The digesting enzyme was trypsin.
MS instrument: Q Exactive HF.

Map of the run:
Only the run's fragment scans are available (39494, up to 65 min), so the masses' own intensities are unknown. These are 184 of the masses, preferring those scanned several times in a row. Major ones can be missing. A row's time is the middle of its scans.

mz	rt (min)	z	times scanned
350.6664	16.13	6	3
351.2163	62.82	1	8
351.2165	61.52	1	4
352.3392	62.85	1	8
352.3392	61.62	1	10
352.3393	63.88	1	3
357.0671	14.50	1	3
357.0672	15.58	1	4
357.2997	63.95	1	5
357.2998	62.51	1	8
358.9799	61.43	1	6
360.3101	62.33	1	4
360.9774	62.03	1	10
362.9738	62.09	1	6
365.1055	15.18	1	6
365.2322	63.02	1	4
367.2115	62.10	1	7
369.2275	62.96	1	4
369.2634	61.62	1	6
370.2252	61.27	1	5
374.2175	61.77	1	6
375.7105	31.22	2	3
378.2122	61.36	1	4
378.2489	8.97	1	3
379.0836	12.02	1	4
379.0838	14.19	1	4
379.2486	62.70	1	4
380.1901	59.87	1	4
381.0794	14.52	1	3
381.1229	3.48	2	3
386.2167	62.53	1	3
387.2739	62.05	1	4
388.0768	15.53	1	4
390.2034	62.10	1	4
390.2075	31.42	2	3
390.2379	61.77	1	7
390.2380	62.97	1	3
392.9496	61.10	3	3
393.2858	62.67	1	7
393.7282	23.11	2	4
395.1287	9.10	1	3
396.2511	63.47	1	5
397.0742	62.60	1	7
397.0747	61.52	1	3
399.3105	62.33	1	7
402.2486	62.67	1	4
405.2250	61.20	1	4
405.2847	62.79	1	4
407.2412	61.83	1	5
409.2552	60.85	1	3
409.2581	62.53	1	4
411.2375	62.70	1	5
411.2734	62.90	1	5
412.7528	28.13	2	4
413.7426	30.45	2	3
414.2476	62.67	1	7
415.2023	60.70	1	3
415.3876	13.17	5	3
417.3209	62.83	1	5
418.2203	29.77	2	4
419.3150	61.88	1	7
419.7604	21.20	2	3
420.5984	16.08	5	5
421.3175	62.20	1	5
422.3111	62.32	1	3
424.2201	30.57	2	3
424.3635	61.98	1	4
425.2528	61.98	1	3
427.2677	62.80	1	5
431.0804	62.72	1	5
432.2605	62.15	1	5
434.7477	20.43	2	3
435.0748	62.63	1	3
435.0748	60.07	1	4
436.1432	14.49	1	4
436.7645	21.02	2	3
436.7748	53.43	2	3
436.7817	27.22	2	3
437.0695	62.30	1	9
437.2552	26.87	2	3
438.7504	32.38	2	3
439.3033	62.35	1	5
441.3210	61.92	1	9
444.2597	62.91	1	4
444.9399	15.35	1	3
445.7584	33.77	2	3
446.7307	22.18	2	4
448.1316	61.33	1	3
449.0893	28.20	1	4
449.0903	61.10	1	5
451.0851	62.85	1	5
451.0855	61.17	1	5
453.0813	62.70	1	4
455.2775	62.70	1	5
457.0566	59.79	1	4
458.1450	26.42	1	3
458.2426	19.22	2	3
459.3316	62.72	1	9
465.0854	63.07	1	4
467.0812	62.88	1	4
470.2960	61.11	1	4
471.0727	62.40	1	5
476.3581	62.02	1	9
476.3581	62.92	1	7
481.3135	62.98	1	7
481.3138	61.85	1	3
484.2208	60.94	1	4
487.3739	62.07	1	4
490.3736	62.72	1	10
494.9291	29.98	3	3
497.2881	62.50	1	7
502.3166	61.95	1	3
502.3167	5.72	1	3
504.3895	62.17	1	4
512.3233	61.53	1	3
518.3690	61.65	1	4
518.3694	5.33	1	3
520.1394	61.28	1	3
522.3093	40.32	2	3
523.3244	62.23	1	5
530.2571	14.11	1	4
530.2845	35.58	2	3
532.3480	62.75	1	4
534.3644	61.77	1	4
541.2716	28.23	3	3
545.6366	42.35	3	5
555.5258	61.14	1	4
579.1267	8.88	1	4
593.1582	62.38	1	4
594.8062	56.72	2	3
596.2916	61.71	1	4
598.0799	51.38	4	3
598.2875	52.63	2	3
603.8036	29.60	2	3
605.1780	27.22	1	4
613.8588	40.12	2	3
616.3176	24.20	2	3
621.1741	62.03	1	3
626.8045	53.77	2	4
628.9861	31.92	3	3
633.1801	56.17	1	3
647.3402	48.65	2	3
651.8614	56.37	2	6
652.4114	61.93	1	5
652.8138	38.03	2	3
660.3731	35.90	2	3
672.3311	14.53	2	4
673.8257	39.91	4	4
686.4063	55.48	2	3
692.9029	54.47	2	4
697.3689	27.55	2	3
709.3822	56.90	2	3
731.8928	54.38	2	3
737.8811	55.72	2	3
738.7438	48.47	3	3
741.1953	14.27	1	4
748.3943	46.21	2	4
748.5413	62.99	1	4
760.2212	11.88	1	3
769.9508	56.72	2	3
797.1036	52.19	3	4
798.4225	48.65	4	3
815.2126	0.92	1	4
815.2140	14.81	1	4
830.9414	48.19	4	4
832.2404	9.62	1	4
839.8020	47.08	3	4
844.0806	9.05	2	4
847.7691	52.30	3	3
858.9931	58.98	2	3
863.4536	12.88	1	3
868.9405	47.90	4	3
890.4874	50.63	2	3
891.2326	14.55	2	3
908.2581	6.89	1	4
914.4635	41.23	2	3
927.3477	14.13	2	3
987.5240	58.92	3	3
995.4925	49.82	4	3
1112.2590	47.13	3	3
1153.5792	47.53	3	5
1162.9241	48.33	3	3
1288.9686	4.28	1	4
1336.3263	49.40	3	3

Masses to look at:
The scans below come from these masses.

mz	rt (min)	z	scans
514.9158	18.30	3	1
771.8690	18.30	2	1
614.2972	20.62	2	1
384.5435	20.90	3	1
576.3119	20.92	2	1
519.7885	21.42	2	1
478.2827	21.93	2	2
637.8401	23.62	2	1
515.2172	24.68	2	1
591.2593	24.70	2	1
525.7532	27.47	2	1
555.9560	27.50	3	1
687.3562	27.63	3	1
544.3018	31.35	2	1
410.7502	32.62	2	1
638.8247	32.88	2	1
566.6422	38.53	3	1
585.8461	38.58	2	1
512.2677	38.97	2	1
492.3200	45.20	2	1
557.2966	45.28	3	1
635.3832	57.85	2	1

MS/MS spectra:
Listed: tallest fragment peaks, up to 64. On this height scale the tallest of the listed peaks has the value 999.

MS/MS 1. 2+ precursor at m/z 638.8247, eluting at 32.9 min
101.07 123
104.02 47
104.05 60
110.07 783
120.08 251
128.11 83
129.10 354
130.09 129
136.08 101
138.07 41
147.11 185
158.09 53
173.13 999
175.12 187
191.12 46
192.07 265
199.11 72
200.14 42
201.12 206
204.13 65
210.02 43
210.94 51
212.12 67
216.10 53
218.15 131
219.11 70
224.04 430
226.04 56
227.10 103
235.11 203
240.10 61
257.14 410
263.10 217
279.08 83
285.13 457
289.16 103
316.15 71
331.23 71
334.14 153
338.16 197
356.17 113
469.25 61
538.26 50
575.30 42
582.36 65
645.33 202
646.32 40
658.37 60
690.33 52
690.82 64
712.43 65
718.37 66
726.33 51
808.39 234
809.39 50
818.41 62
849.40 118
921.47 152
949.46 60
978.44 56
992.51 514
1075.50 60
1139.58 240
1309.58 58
Call: HFALYGAVEGGR 99%
Assigned peaks: 175.12: y1, 289.16: y3, 645.33: y7, 808.39: y8, 921.47: y9, 992.51: y10, 1139.58: y11, 285.13: b2, 356.17: b3, 469.25: b4, 158.09: y1-17, 338.16: b3-18, 257.14: a2, 191.12: FA-28 internal, 219.11: FA internal, 110.07: Imm-H, 120.08: Imm-F, 136.08: Imm-Y

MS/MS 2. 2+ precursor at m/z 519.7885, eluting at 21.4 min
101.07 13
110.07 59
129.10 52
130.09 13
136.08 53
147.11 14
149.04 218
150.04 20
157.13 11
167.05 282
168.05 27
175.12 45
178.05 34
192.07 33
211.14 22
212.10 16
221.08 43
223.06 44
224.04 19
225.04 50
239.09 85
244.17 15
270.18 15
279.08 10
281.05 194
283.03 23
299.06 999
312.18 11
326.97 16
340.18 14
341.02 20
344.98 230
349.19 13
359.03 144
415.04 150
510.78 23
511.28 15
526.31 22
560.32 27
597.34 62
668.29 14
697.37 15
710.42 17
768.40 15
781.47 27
Call: QEAIATLHR 90%
Assigned peaks: 175.12: y1, 312.18: y2, 526.31: y4, 597.34: y5, 710.42: y6, 781.47: y7, 101.07: a1, 510.78: parent-18^2, 511.28: parent-17^2, 110.07: Imm-H

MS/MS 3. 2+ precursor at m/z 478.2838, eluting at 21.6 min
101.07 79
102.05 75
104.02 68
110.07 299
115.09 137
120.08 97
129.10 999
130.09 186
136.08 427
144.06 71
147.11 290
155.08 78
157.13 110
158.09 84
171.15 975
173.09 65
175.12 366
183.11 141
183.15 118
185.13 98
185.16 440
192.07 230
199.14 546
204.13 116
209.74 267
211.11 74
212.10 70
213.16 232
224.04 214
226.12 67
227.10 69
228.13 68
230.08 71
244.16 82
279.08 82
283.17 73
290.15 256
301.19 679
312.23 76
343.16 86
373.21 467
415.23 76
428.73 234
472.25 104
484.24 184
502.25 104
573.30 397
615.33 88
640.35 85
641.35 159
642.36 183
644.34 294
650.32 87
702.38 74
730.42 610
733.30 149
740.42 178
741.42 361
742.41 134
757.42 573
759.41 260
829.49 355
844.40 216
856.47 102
Call: VVLATGNPGK 99%
Assigned peaks: 147.11: y1, 204.13: y2, 301.19: y3, 415.23: y4, 472.25: y5, 573.30: y6, 644.34: y7, 757.42: y8, 199.14: b2, 312.23: b3, 129.10: y1-18, 130.09: y1-17, 283.17: y3-18, 171.15: a2
Another precursor seems to contribute: LNDIEPEK/2 at m/z 479.25, with 228.13: b2, 343.16: b3, 373.21: y3, 502.25: y4, 844.40: y7

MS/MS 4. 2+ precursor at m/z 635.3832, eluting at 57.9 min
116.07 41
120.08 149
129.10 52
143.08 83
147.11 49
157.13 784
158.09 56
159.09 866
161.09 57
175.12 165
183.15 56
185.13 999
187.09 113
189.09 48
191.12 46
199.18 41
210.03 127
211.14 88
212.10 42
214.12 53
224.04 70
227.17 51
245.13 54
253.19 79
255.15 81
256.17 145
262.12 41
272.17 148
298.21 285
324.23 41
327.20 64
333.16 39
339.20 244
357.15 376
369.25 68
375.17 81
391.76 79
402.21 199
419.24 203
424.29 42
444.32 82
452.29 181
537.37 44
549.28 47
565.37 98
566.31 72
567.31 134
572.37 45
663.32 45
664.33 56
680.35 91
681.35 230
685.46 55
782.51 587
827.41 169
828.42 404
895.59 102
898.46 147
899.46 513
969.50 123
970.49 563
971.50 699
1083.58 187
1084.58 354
Call: STWLPLQLLAK 45%; or STWLPLQILAK 45%
Assigned peaks, assuming the first: 147.11: y1, 444.32: y4, 572.37: y5, 685.46: y6, 782.51: y7, 391.76: y7^2, 895.59: y8, 189.09: b2, 375.17: b3, 129.10: y1-18, 357.15: b3-18, 161.09: a2, 324.23: LPL internal, 339.20: PLQ internal, 452.29: LPLQ internal, 565.37: PLQLL internal, 159.09: Imm-W
Another precursor seems to contribute: ALLAAFNFPFR/2 at m/z 633.85, with 175.12: y1, 185.13: b2, 298.21: b3, 369.25: b4, 419.24: y3, 566.31: y4, 680.35: y5, 827.41: y6

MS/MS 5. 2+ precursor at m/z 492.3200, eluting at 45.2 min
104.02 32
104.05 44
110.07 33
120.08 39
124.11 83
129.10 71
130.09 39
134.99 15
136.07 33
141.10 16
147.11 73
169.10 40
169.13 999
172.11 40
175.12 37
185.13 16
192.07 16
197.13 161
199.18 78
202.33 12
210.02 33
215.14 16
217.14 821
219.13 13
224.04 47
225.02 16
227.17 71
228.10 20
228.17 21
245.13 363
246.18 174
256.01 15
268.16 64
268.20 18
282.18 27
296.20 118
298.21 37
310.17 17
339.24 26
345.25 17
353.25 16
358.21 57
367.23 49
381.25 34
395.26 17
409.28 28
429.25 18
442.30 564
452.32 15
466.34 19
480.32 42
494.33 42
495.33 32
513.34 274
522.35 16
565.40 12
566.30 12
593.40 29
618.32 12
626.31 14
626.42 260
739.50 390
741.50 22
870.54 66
Call: LMLLAPVVK 99%
Assigned peaks: 147.11: y1, 246.18: y2, 345.25: y3, 442.30: y4, 513.34: y5, 626.42: y6, 739.50: y7, 870.54: y8, 245.13: b2, 358.21: b3, 129.10: y1-18, 130.09: y1-17, 228.17: y2-18, 217.14: a2, 141.10: AP-28 internal, 169.10: AP internal, 169.13: PV-28 internal, 185.13: LA internal, 197.13: PV internal, 199.18: LL-28 internal, 227.17: LL internal, 268.16: APV internal, 282.18: LAP internal, 296.20: PVV internal, 298.21: LLA internal, 367.23: APVV internal, 381.25: LAPV internal, 395.26: LLAP internal, 429.25: MLLA internal, 104.05: Imm-M

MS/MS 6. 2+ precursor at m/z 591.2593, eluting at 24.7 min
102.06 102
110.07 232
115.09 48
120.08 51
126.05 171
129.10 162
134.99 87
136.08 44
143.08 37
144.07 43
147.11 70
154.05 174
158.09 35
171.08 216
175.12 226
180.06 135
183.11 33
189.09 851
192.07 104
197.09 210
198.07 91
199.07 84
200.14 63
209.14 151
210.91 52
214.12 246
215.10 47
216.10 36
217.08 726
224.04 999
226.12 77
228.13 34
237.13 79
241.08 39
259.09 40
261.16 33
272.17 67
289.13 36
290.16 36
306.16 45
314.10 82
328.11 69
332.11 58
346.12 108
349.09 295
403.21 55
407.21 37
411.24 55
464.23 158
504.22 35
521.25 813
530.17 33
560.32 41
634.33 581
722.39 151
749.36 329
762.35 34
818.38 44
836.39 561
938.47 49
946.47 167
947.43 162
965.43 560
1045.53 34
Call: SEESDLGGTMR 99%
Assigned peaks: 175.12: y1, 306.16: y2, 407.21: y3, 464.23: y4, 521.25: y5, 634.33: y6, 749.36: y7, 836.39: y8, 965.43: y9, 217.08: b2, 346.12: b3, 158.09: y1-17, 289.13: y2-17, 504.22: y5-17, 818.38: y8-18, 199.07: b2-18, 328.11: b3-18, 530.17: b5-18, 189.09: a2, 216.10: GGT internal, 228.13: LGG internal, 241.08: EE-18 internal, 259.09: EE internal, 314.10: ESD-18 internal, 332.11: ESD internal, 102.06: Imm-E

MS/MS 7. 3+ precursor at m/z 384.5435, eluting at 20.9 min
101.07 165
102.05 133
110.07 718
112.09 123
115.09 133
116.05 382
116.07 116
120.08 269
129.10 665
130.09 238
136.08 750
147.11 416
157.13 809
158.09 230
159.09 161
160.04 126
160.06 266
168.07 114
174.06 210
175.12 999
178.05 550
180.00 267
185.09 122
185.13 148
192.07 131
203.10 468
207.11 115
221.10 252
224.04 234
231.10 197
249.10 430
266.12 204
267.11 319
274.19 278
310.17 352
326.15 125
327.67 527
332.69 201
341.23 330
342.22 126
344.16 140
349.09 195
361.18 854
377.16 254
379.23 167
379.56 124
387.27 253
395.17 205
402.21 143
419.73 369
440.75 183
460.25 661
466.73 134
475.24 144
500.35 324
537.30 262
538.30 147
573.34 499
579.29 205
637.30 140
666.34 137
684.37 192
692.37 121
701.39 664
Call: ALEHQIVGER 99%
Assigned peaks: 175.12: y1, 361.18: y3, 460.25: y4, 573.34: y5, 701.39: y6, 419.73: y7^2, 185.13: b2, 579.29: b5, 692.37: b6, 158.09: y1-17, 344.16: y3-17, 684.37: y6-17, 475.24: y8-18^2, 157.13: a2, 377.16: EHQ-18 internal, 395.17: EHQ internal, 101.07: Imm-Q, 102.05: Imm-E, 110.07: Imm-H, 112.09: Imm-R-17

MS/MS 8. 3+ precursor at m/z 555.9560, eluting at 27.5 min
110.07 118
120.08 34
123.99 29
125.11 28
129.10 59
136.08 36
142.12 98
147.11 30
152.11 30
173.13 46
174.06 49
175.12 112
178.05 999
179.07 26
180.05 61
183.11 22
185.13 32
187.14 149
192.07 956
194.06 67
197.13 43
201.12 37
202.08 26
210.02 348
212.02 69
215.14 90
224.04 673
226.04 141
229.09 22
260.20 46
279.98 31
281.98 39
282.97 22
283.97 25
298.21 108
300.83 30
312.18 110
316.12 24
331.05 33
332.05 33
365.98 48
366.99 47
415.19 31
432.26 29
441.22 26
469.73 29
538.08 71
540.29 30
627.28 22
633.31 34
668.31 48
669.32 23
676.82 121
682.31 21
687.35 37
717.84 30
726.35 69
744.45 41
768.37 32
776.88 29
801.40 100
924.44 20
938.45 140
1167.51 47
Call: LTVSNNVHNFVEHR 99%
Assigned peaks: 175.12: y1, 312.18: y2, 441.22: y3, 540.29: y4, 687.35: y5, 801.40: y6, 938.45: y7, 469.73: y7^2, 633.31: y10^2, 676.82: y11^2, 726.35: y12^2, 776.88: y13^2, 215.14: b2, 668.31: y11-17^2, 717.84: y12-17^2, 768.37: y13-17^2, 197.13: b2-18, 669.32: b12-17^2, 187.14: a2, 316.12: SNN internal, 415.19: VSNN internal, 110.07: Imm-H, 120.08: Imm-F

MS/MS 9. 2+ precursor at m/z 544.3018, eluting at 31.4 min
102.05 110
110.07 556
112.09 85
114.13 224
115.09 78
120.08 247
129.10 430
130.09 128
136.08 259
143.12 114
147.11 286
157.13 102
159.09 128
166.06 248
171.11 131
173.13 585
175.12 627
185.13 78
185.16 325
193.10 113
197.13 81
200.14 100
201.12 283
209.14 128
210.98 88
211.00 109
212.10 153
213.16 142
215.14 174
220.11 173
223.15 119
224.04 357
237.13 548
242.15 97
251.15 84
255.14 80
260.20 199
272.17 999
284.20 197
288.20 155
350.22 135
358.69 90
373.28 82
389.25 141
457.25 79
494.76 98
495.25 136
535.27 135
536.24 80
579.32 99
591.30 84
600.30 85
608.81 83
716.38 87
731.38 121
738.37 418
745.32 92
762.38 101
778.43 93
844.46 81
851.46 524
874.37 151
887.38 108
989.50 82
Call: VHIFSDTLR 90%
Assigned peaks: 175.12: y1, 288.20: y2, 389.25: y3, 591.30: y5, 738.37: y6, 851.46: y7, 494.76: y8^2, 237.13: b2, 350.22: b3, 457.25: b8^2, 209.14: a2, 110.07: Imm-H, 112.09: Imm-R-17, 120.08: Imm-F

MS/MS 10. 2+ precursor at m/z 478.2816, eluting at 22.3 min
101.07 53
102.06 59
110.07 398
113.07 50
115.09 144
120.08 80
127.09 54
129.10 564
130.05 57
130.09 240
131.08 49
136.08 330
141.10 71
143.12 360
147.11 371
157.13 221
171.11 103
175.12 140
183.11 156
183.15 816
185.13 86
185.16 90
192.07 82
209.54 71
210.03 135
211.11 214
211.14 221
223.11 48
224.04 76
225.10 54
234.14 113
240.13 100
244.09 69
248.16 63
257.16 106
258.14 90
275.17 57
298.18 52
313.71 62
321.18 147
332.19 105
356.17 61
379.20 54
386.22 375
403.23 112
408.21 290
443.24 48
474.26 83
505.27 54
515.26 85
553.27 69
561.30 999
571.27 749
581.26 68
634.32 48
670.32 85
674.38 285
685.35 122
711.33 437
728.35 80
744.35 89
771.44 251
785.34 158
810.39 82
Call: LAPISAAGQK 99%
Assigned peaks: 147.11: y1, 275.17: y2, 332.19: y3, 403.23: y4, 474.26: y5, 561.30: y6, 674.38: y7, 771.44: y8, 386.22: y8^2, 185.13: b2, 129.10: y1-18, 130.09: y1-17, 257.16: y2-18, 258.14: y2-17, 157.13: a2, 298.18: PIS internal, 101.07: Imm-Q

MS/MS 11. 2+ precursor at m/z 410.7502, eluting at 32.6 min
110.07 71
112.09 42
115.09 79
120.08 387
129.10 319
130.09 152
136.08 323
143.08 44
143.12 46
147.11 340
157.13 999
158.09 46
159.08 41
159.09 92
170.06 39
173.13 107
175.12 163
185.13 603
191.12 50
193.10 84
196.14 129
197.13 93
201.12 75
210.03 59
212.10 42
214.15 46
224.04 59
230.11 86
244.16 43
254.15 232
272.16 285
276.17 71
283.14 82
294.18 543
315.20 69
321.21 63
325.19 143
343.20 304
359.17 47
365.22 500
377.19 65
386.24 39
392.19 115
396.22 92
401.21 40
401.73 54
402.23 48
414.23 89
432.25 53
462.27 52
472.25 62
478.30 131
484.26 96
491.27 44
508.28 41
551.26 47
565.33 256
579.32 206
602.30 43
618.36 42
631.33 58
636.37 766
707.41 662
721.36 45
Call: LAASIAFK 98%
Assigned peaks: 147.11: y1, 294.18: y2, 365.22: y3, 478.30: y4, 565.33: y5, 636.37: y6, 707.41: y7, 185.13: b2, 343.20: b4, 129.10: y1-18, 130.09: y1-17, 276.17: y2-18, 618.36: y6-18, 325.19: b4-18, 157.13: a2, 315.20: a4, 115.09: AA-28 internal, 143.08: AA internal, 159.08: AS internal, 173.13: SI-28 internal, 201.12: SI internal, 212.10: AAS-18 internal, 230.11: AAS internal, 254.15: ASI-18 internal, 272.16: ASI internal, 120.08: Imm-F

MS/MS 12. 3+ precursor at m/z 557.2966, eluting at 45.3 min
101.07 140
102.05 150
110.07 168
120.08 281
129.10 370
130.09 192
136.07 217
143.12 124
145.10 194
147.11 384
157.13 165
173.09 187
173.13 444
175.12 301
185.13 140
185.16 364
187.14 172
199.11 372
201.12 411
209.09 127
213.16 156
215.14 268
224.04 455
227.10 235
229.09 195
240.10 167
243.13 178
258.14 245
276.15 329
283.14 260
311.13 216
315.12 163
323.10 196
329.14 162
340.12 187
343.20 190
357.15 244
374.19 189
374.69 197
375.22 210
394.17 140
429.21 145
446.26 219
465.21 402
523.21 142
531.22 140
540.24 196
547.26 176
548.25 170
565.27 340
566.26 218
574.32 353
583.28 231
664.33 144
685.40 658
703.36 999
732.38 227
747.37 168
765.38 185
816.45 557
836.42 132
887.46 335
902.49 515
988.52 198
Call: QPANATVTAIEQAVEK 90%; or QPANATVATIEQAVEK 5%
Assigned peaks, assuming the first: 147.11: y1, 276.15: y2, 375.22: y3, 446.26: y4, 574.32: y5, 703.36: y6, 816.45: y7, 988.52: y9, 583.28: b6, 129.10: y1-18, 130.09: y1-17, 258.14: y2-18, 209.09: b2-17, 394.17: b4-17, 465.21: b5-17, 565.27: b6-18, 566.26: b6-17, 664.33: b7-18, 765.38: b8-18, 836.42: b9-18, 101.07: a1, 283.14: PAN internal, 311.13: EQA-18 internal, 329.14: EQA internal, 102.05: Imm-E

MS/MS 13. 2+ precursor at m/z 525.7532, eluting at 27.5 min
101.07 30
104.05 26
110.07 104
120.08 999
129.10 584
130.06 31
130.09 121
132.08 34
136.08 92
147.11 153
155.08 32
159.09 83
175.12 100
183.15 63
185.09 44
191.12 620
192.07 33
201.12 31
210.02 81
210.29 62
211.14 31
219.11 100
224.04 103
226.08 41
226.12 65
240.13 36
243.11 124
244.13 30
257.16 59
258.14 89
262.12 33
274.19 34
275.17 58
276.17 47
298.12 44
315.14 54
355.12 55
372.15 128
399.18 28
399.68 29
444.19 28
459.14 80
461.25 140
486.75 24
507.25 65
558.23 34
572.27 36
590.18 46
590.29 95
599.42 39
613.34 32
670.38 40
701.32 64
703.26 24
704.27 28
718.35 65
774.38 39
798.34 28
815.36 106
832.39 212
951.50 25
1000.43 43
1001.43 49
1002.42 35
Call: AFNQEWQK 99%
Assigned peaks: 147.11: y1, 275.17: y2, 461.25: y3, 590.29: y4, 718.35: y5, 832.39: y6, 219.11: b2, 129.10: y1-18, 130.09: y1-17, 257.16: y2-18, 258.14: y2-17, 572.27: y4-18, 701.32: y5-17, 815.36: y6-17, 315.14: b3-18, 444.19: b4-17, 191.12: a2, 243.11: NQ internal, 262.12: FN internal, 372.15: NQE internal, 558.23: NQEW internal, 101.07: Imm-Q, 120.08: Imm-F, 159.09: Imm-W

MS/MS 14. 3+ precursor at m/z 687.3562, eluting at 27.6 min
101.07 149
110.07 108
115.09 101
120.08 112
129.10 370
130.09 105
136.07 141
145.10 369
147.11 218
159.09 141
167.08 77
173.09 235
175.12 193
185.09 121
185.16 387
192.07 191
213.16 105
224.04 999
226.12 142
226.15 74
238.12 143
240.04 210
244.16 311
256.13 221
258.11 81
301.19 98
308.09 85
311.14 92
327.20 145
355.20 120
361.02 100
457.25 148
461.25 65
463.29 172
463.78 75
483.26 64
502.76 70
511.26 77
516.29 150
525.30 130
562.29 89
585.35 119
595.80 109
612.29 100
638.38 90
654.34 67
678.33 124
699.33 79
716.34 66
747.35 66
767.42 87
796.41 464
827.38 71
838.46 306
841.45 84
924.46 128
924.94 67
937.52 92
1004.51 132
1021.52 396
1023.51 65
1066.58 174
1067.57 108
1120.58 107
Call: LVPSAVQESQPQPHTWQK 90%
Assigned peaks: 147.11: y1, 461.25: y3, 562.29: y4, 796.41: y6, 924.46: y7, 1021.52: y8, 511.26: y8^2, 747.35: y12^2, 213.16: b2, 129.10: y1-18, 130.09: y1-17, 502.76: y8-17^2, 185.16: a2, 238.12: PSA-18 internal, 256.13: PSA internal, 355.20: VPSA internal, 483.26: PSAVQ internal, 612.29: PSAVQE internal, 101.07: Imm-Q, 110.07: Imm-H, 159.09: Imm-W

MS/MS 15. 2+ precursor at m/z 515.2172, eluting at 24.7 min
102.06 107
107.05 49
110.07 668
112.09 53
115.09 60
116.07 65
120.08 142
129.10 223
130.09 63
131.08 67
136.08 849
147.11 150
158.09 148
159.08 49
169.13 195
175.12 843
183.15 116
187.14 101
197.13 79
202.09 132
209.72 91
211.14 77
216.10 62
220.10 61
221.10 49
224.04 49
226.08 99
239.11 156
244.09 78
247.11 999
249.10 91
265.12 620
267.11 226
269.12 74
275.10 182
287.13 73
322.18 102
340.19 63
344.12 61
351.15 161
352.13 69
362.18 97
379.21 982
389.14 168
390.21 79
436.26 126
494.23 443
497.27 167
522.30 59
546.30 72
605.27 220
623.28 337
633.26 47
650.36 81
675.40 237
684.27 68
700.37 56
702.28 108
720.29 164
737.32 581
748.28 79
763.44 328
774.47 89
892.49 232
Call: EYNEDGFR 99%
Assigned peaks: 175.12: y1, 322.18: y2, 379.21: y3, 494.23: y4, 623.28: y5, 737.32: y6, 158.09: y1-17, 362.18: y3-17, 605.27: y5-18, 720.29: y6-17, 275.10: b2-18, 389.14: b3-18, 102.06: a1, 265.12: a2, 216.10: NE-28 internal, 226.08: NE-18 internal, 244.09: NE internal, 112.09: Imm-R-17, 120.08: Imm-F, 136.08: Imm-Y

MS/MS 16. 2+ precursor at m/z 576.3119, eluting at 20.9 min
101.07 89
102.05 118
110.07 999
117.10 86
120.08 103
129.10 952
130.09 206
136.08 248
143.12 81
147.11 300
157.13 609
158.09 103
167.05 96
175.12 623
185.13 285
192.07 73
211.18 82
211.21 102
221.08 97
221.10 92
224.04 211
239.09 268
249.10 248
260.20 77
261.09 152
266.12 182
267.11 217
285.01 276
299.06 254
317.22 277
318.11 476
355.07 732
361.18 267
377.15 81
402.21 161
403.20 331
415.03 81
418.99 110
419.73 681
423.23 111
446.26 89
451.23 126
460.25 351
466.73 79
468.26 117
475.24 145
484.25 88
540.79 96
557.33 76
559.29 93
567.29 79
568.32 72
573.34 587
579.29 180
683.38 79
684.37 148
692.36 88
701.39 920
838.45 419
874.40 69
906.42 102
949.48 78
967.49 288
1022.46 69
The same neutral mass as scan 7, in a different charge state and at about the same time. Shared peaks include scan 7's b5, b6, y1, y3, y4, y5, y6 and y7^2.
Call: ALEHQIVGER 99%
Assigned peaks: 175.12: y1, 361.18: y3, 460.25: y4, 573.34: y5, 701.39: y6, 838.45: y7, 419.73: y7^2, 967.49: y8, 484.25: y8^2, 540.79: y9^2, 185.13: b2, 451.23: b4, 579.29: b5, 692.36: b6, 158.09: y1-17, 683.38: y6-18, 949.48: y8-18, 475.24: y8-18^2, 157.13: a2, 423.23: a4, 249.10: EH-18 internal, 266.12: HQ internal, 267.11: EH internal, 101.07: Imm-Q, 102.05: Imm-E, 110.07: Imm-H

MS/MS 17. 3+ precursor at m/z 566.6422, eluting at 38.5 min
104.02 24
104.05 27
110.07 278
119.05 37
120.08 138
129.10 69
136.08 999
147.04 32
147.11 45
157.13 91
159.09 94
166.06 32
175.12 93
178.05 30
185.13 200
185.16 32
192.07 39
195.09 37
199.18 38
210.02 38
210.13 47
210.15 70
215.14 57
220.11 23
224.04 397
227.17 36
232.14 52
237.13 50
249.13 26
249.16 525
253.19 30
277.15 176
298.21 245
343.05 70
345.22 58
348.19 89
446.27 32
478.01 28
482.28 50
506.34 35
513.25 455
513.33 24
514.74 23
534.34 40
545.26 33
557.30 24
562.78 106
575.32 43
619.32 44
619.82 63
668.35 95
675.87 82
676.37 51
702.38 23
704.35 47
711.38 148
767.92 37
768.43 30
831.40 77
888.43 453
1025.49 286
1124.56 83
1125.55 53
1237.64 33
Call: YLALLVHGYGEHLGR 99%
Assigned peaks: 175.12: y1, 232.14: y2, 345.22: y3, 482.28: y4, 668.35: y6, 831.40: y7, 888.43: y8, 1025.49: y9, 513.25: y9^2, 1124.56: y10, 562.78: y10^2, 1237.64: y11, 619.32: y11^2, 675.87: y12^2, 711.38: y13^2, 767.92: y14^2, 277.15: b2, 348.19: b3, 702.38: y13-18^2, 249.16: a2, 157.13: LA-28 internal, 185.13: LA internal, 195.09: HG internal, 199.18: LL-28 internal, 227.17: LL internal, 237.13: VH internal, 298.21: LAL internal, 110.07: Imm-H, 136.08: Imm-Y, 619.82: y11^2 isotope

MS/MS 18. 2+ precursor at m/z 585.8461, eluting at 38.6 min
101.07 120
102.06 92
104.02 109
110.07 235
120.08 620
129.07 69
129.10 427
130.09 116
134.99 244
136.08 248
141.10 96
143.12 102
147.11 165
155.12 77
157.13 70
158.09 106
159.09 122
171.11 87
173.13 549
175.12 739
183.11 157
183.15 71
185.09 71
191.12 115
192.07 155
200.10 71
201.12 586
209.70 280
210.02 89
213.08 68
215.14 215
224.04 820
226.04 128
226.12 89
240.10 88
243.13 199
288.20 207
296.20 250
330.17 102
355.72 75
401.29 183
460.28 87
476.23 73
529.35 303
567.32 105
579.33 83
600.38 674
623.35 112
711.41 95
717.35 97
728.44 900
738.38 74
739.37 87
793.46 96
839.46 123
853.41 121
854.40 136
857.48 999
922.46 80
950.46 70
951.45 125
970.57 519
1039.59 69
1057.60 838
Call: ISLEQAQLIR 99%
Assigned peaks: 175.12: y1, 288.20: y2, 401.29: y3, 529.35: y4, 600.38: y5, 728.44: y6, 857.48: y7, 970.57: y8, 1057.60: y9, 201.12: b2, 158.09: y1-17, 711.41: y6-17, 839.46: y7-18, 1039.59: y9-18, 183.11: b2-18, 296.20: b3-18, 173.13: a2, 200.10: QA internal, 215.14: LE-28 internal, 243.13: LE internal, 330.17: SLE internal, 101.07: Imm-Q, 102.06: Imm-E

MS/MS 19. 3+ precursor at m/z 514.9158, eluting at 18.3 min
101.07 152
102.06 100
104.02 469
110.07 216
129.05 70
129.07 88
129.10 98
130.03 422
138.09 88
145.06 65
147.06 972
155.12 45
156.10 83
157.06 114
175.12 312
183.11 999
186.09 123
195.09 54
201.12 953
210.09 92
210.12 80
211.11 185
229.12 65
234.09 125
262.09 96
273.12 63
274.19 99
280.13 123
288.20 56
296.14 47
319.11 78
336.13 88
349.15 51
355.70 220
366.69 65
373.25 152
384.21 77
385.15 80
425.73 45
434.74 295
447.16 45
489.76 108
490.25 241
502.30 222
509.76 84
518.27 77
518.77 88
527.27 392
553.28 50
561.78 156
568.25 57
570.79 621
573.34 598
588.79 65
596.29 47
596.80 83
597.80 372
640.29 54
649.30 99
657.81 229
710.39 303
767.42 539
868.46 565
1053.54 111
Call: EVC[+71.0371]SGQTGHAEVVR 90%
Assigned peaks: 175.12: y1, 274.19: y2, 373.25: y3, 502.30: y4, 573.34: y5, 710.39: y6, 355.70: y6^2, 767.42: y7, 384.21: y7^2, 868.46: y8, 434.74: y8^2, 1053.54: y10, 527.27: y10^2, 570.79: y11^2, 657.81: y12^2, 229.12: b2, 425.73: y8-18^2, 489.76: y9-18^2, 490.25: y9-17^2, 518.27: y10-18^2, 518.77: y10-17^2, 561.78: y11-18^2, 649.30: y12-17^2, 211.11: b2-18, 385.15: b3-18, 102.06: a1, 201.12: a2, 145.06: SG internal, 186.09: GQ internal, 195.09: GH internal, 234.09: C[+71.0371]S-28 internal, 262.09: C[+71.0371]S internal, 273.12: SGQ internal, 296.14: TGH internal, 319.11: C[+71.0371]SG internal, 447.16: C[+71.0371]SGQ internal, 101.07: Imm-Q, 110.07: Imm-H

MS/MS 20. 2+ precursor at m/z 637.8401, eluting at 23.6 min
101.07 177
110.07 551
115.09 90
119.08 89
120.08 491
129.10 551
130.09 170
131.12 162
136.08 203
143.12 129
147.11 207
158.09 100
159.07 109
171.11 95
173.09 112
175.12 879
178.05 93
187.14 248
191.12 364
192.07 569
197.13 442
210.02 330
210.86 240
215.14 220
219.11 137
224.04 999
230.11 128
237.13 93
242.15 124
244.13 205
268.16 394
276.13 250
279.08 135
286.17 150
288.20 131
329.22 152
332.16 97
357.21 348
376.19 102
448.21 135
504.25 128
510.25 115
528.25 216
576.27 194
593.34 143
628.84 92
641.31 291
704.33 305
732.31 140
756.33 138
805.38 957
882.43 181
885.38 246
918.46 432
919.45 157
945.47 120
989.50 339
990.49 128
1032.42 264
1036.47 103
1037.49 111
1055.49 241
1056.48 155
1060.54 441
Call: LTAAITQQSADR 99%
Assigned peaks: 175.12: y1, 448.21: y4, 576.27: y5, 704.33: y6, 805.38: y7, 918.46: y8, 989.50: y9, 1060.54: y10, 215.14: b2, 286.17: b3, 357.21: b4, 158.09: y1-17, 197.13: b2-18, 268.16: b3-18, 187.14: a2, 329.22: a4, 244.13: TAA internal, 101.07: Imm-Q

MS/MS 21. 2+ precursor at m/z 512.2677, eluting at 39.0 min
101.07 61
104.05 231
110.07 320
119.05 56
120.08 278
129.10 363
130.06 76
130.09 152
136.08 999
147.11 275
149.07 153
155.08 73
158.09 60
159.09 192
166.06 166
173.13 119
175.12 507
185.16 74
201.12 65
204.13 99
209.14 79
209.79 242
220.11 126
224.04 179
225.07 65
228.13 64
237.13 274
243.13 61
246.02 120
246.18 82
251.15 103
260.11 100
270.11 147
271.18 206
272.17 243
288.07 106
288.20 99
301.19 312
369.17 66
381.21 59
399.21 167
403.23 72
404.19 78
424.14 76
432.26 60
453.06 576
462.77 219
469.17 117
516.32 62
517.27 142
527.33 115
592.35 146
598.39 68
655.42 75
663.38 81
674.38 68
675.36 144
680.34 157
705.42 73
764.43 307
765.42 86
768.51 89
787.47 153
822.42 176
Call: MQTFLIDR 98%
Assigned peaks: 175.12: y1, 403.23: y3, 516.32: y4, 663.38: y5, 764.43: y6, 260.11: b2, 158.09: y1-17, 101.07: Imm-Q, 104.05: Imm-M, 120.08: Imm-F

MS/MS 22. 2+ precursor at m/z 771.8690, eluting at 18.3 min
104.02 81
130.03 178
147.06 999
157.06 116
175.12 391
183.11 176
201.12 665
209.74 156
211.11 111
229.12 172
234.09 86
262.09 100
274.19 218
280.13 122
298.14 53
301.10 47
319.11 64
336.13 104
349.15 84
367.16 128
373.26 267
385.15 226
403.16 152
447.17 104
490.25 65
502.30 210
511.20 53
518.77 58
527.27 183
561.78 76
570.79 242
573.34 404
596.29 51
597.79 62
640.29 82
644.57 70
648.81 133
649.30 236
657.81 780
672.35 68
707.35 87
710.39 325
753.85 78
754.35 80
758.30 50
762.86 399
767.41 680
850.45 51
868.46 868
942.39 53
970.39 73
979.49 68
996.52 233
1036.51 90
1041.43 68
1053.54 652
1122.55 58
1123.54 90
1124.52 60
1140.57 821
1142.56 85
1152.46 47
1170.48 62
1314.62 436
Same neutral mass as scan 19, at another charge and at about the same time. Recurring here: that scan's y5, y6, y7, y8, y10, y10^2, y11^2 and y12^2.
Call: EVC[+71.0371]SGQTGHAEVVR 90%
Assigned peaks: 175.12: y1, 274.19: y2, 373.26: y3, 502.30: y4, 573.34: y5, 710.39: y6, 767.41: y7, 868.46: y8, 996.52: y9, 1053.54: y10, 527.27: y10^2, 1140.57: y11, 570.79: y11^2, 1314.62: y12, 657.81: y12^2, 707.35: y13^2, 229.12: b2, 403.16: b3, 970.39: b9, 1041.43: b10, 1170.48: b11, 850.45: y8-18, 979.49: y9-17, 490.25: y9-17^2, 1036.51: y10-17, 518.77: y10-17^2, 1122.55: y11-18, 1123.54: y11-17, 561.78: y11-18^2, 648.81: y12-18^2, 649.30: y12-17^2, 211.11: b2-18, 385.15: b3-18, 758.30: b7-18, 1152.46: b11-18, 201.12: a2, 762.86: parent-18^2, 234.09: C[+71.0371]S-28 internal, 262.09: C[+71.0371]S internal, 301.10: C[+71.0371]SG-18 internal, 319.11: C[+71.0371]SG internal

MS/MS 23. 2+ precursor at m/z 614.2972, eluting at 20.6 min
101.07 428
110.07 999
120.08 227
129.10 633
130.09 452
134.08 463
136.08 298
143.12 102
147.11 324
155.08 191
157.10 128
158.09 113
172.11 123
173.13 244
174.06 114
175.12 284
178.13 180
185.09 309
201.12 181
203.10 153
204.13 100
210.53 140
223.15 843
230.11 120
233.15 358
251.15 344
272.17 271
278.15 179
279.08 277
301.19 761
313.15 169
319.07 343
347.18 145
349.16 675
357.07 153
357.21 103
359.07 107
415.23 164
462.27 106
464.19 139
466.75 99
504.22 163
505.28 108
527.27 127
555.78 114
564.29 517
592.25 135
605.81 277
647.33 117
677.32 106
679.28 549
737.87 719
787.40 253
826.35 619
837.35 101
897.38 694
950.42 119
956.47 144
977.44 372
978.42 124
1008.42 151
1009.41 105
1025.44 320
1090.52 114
Call: TTKAFSQDC[+71.0371]R 90%
Assigned peaks: 175.12: y1, 349.16: y2, 464.19: y3, 592.25: y4, 679.28: y5, 826.35: y6, 897.38: y7, 203.10: b2, 158.09: y1-17, 185.09: b2-18, 301.19: TKA internal, 101.07: Imm-Q, 120.08: Imm-F

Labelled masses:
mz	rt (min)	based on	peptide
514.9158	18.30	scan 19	EVC[+71.0371]SGQTGHAEVVR
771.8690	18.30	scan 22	EVC[+71.0371]SGQTGHAEVVR
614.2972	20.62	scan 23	TTKAFSQDC[+71.0371]R
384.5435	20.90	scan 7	ALEHQIVGER
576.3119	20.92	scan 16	ALEHQIVGER
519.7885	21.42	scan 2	QEAIATLHR
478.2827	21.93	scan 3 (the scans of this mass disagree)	VVLATGNPGK
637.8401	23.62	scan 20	LTAAITQQSADR
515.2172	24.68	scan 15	EYNEDGFR
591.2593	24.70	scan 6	SEESDLGGTMR
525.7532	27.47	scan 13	AFNQEWQK
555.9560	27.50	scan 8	LTVSNNVHNFVEHR
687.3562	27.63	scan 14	LVPSAVQESQPQPHTWQK
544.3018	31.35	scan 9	VHIFSDTLR
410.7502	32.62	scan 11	LAASIAFK
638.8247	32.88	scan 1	HFALYGAVEGGR
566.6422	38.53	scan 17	YLALLVHGYGEHLGR
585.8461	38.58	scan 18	ISLEQAQLIR
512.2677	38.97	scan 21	MQTFLIDR
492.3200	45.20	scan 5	LMLLAPVVK
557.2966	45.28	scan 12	QPANATVTAIEQAVEK
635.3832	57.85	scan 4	STWLPLQLLAK (I or L uncertain)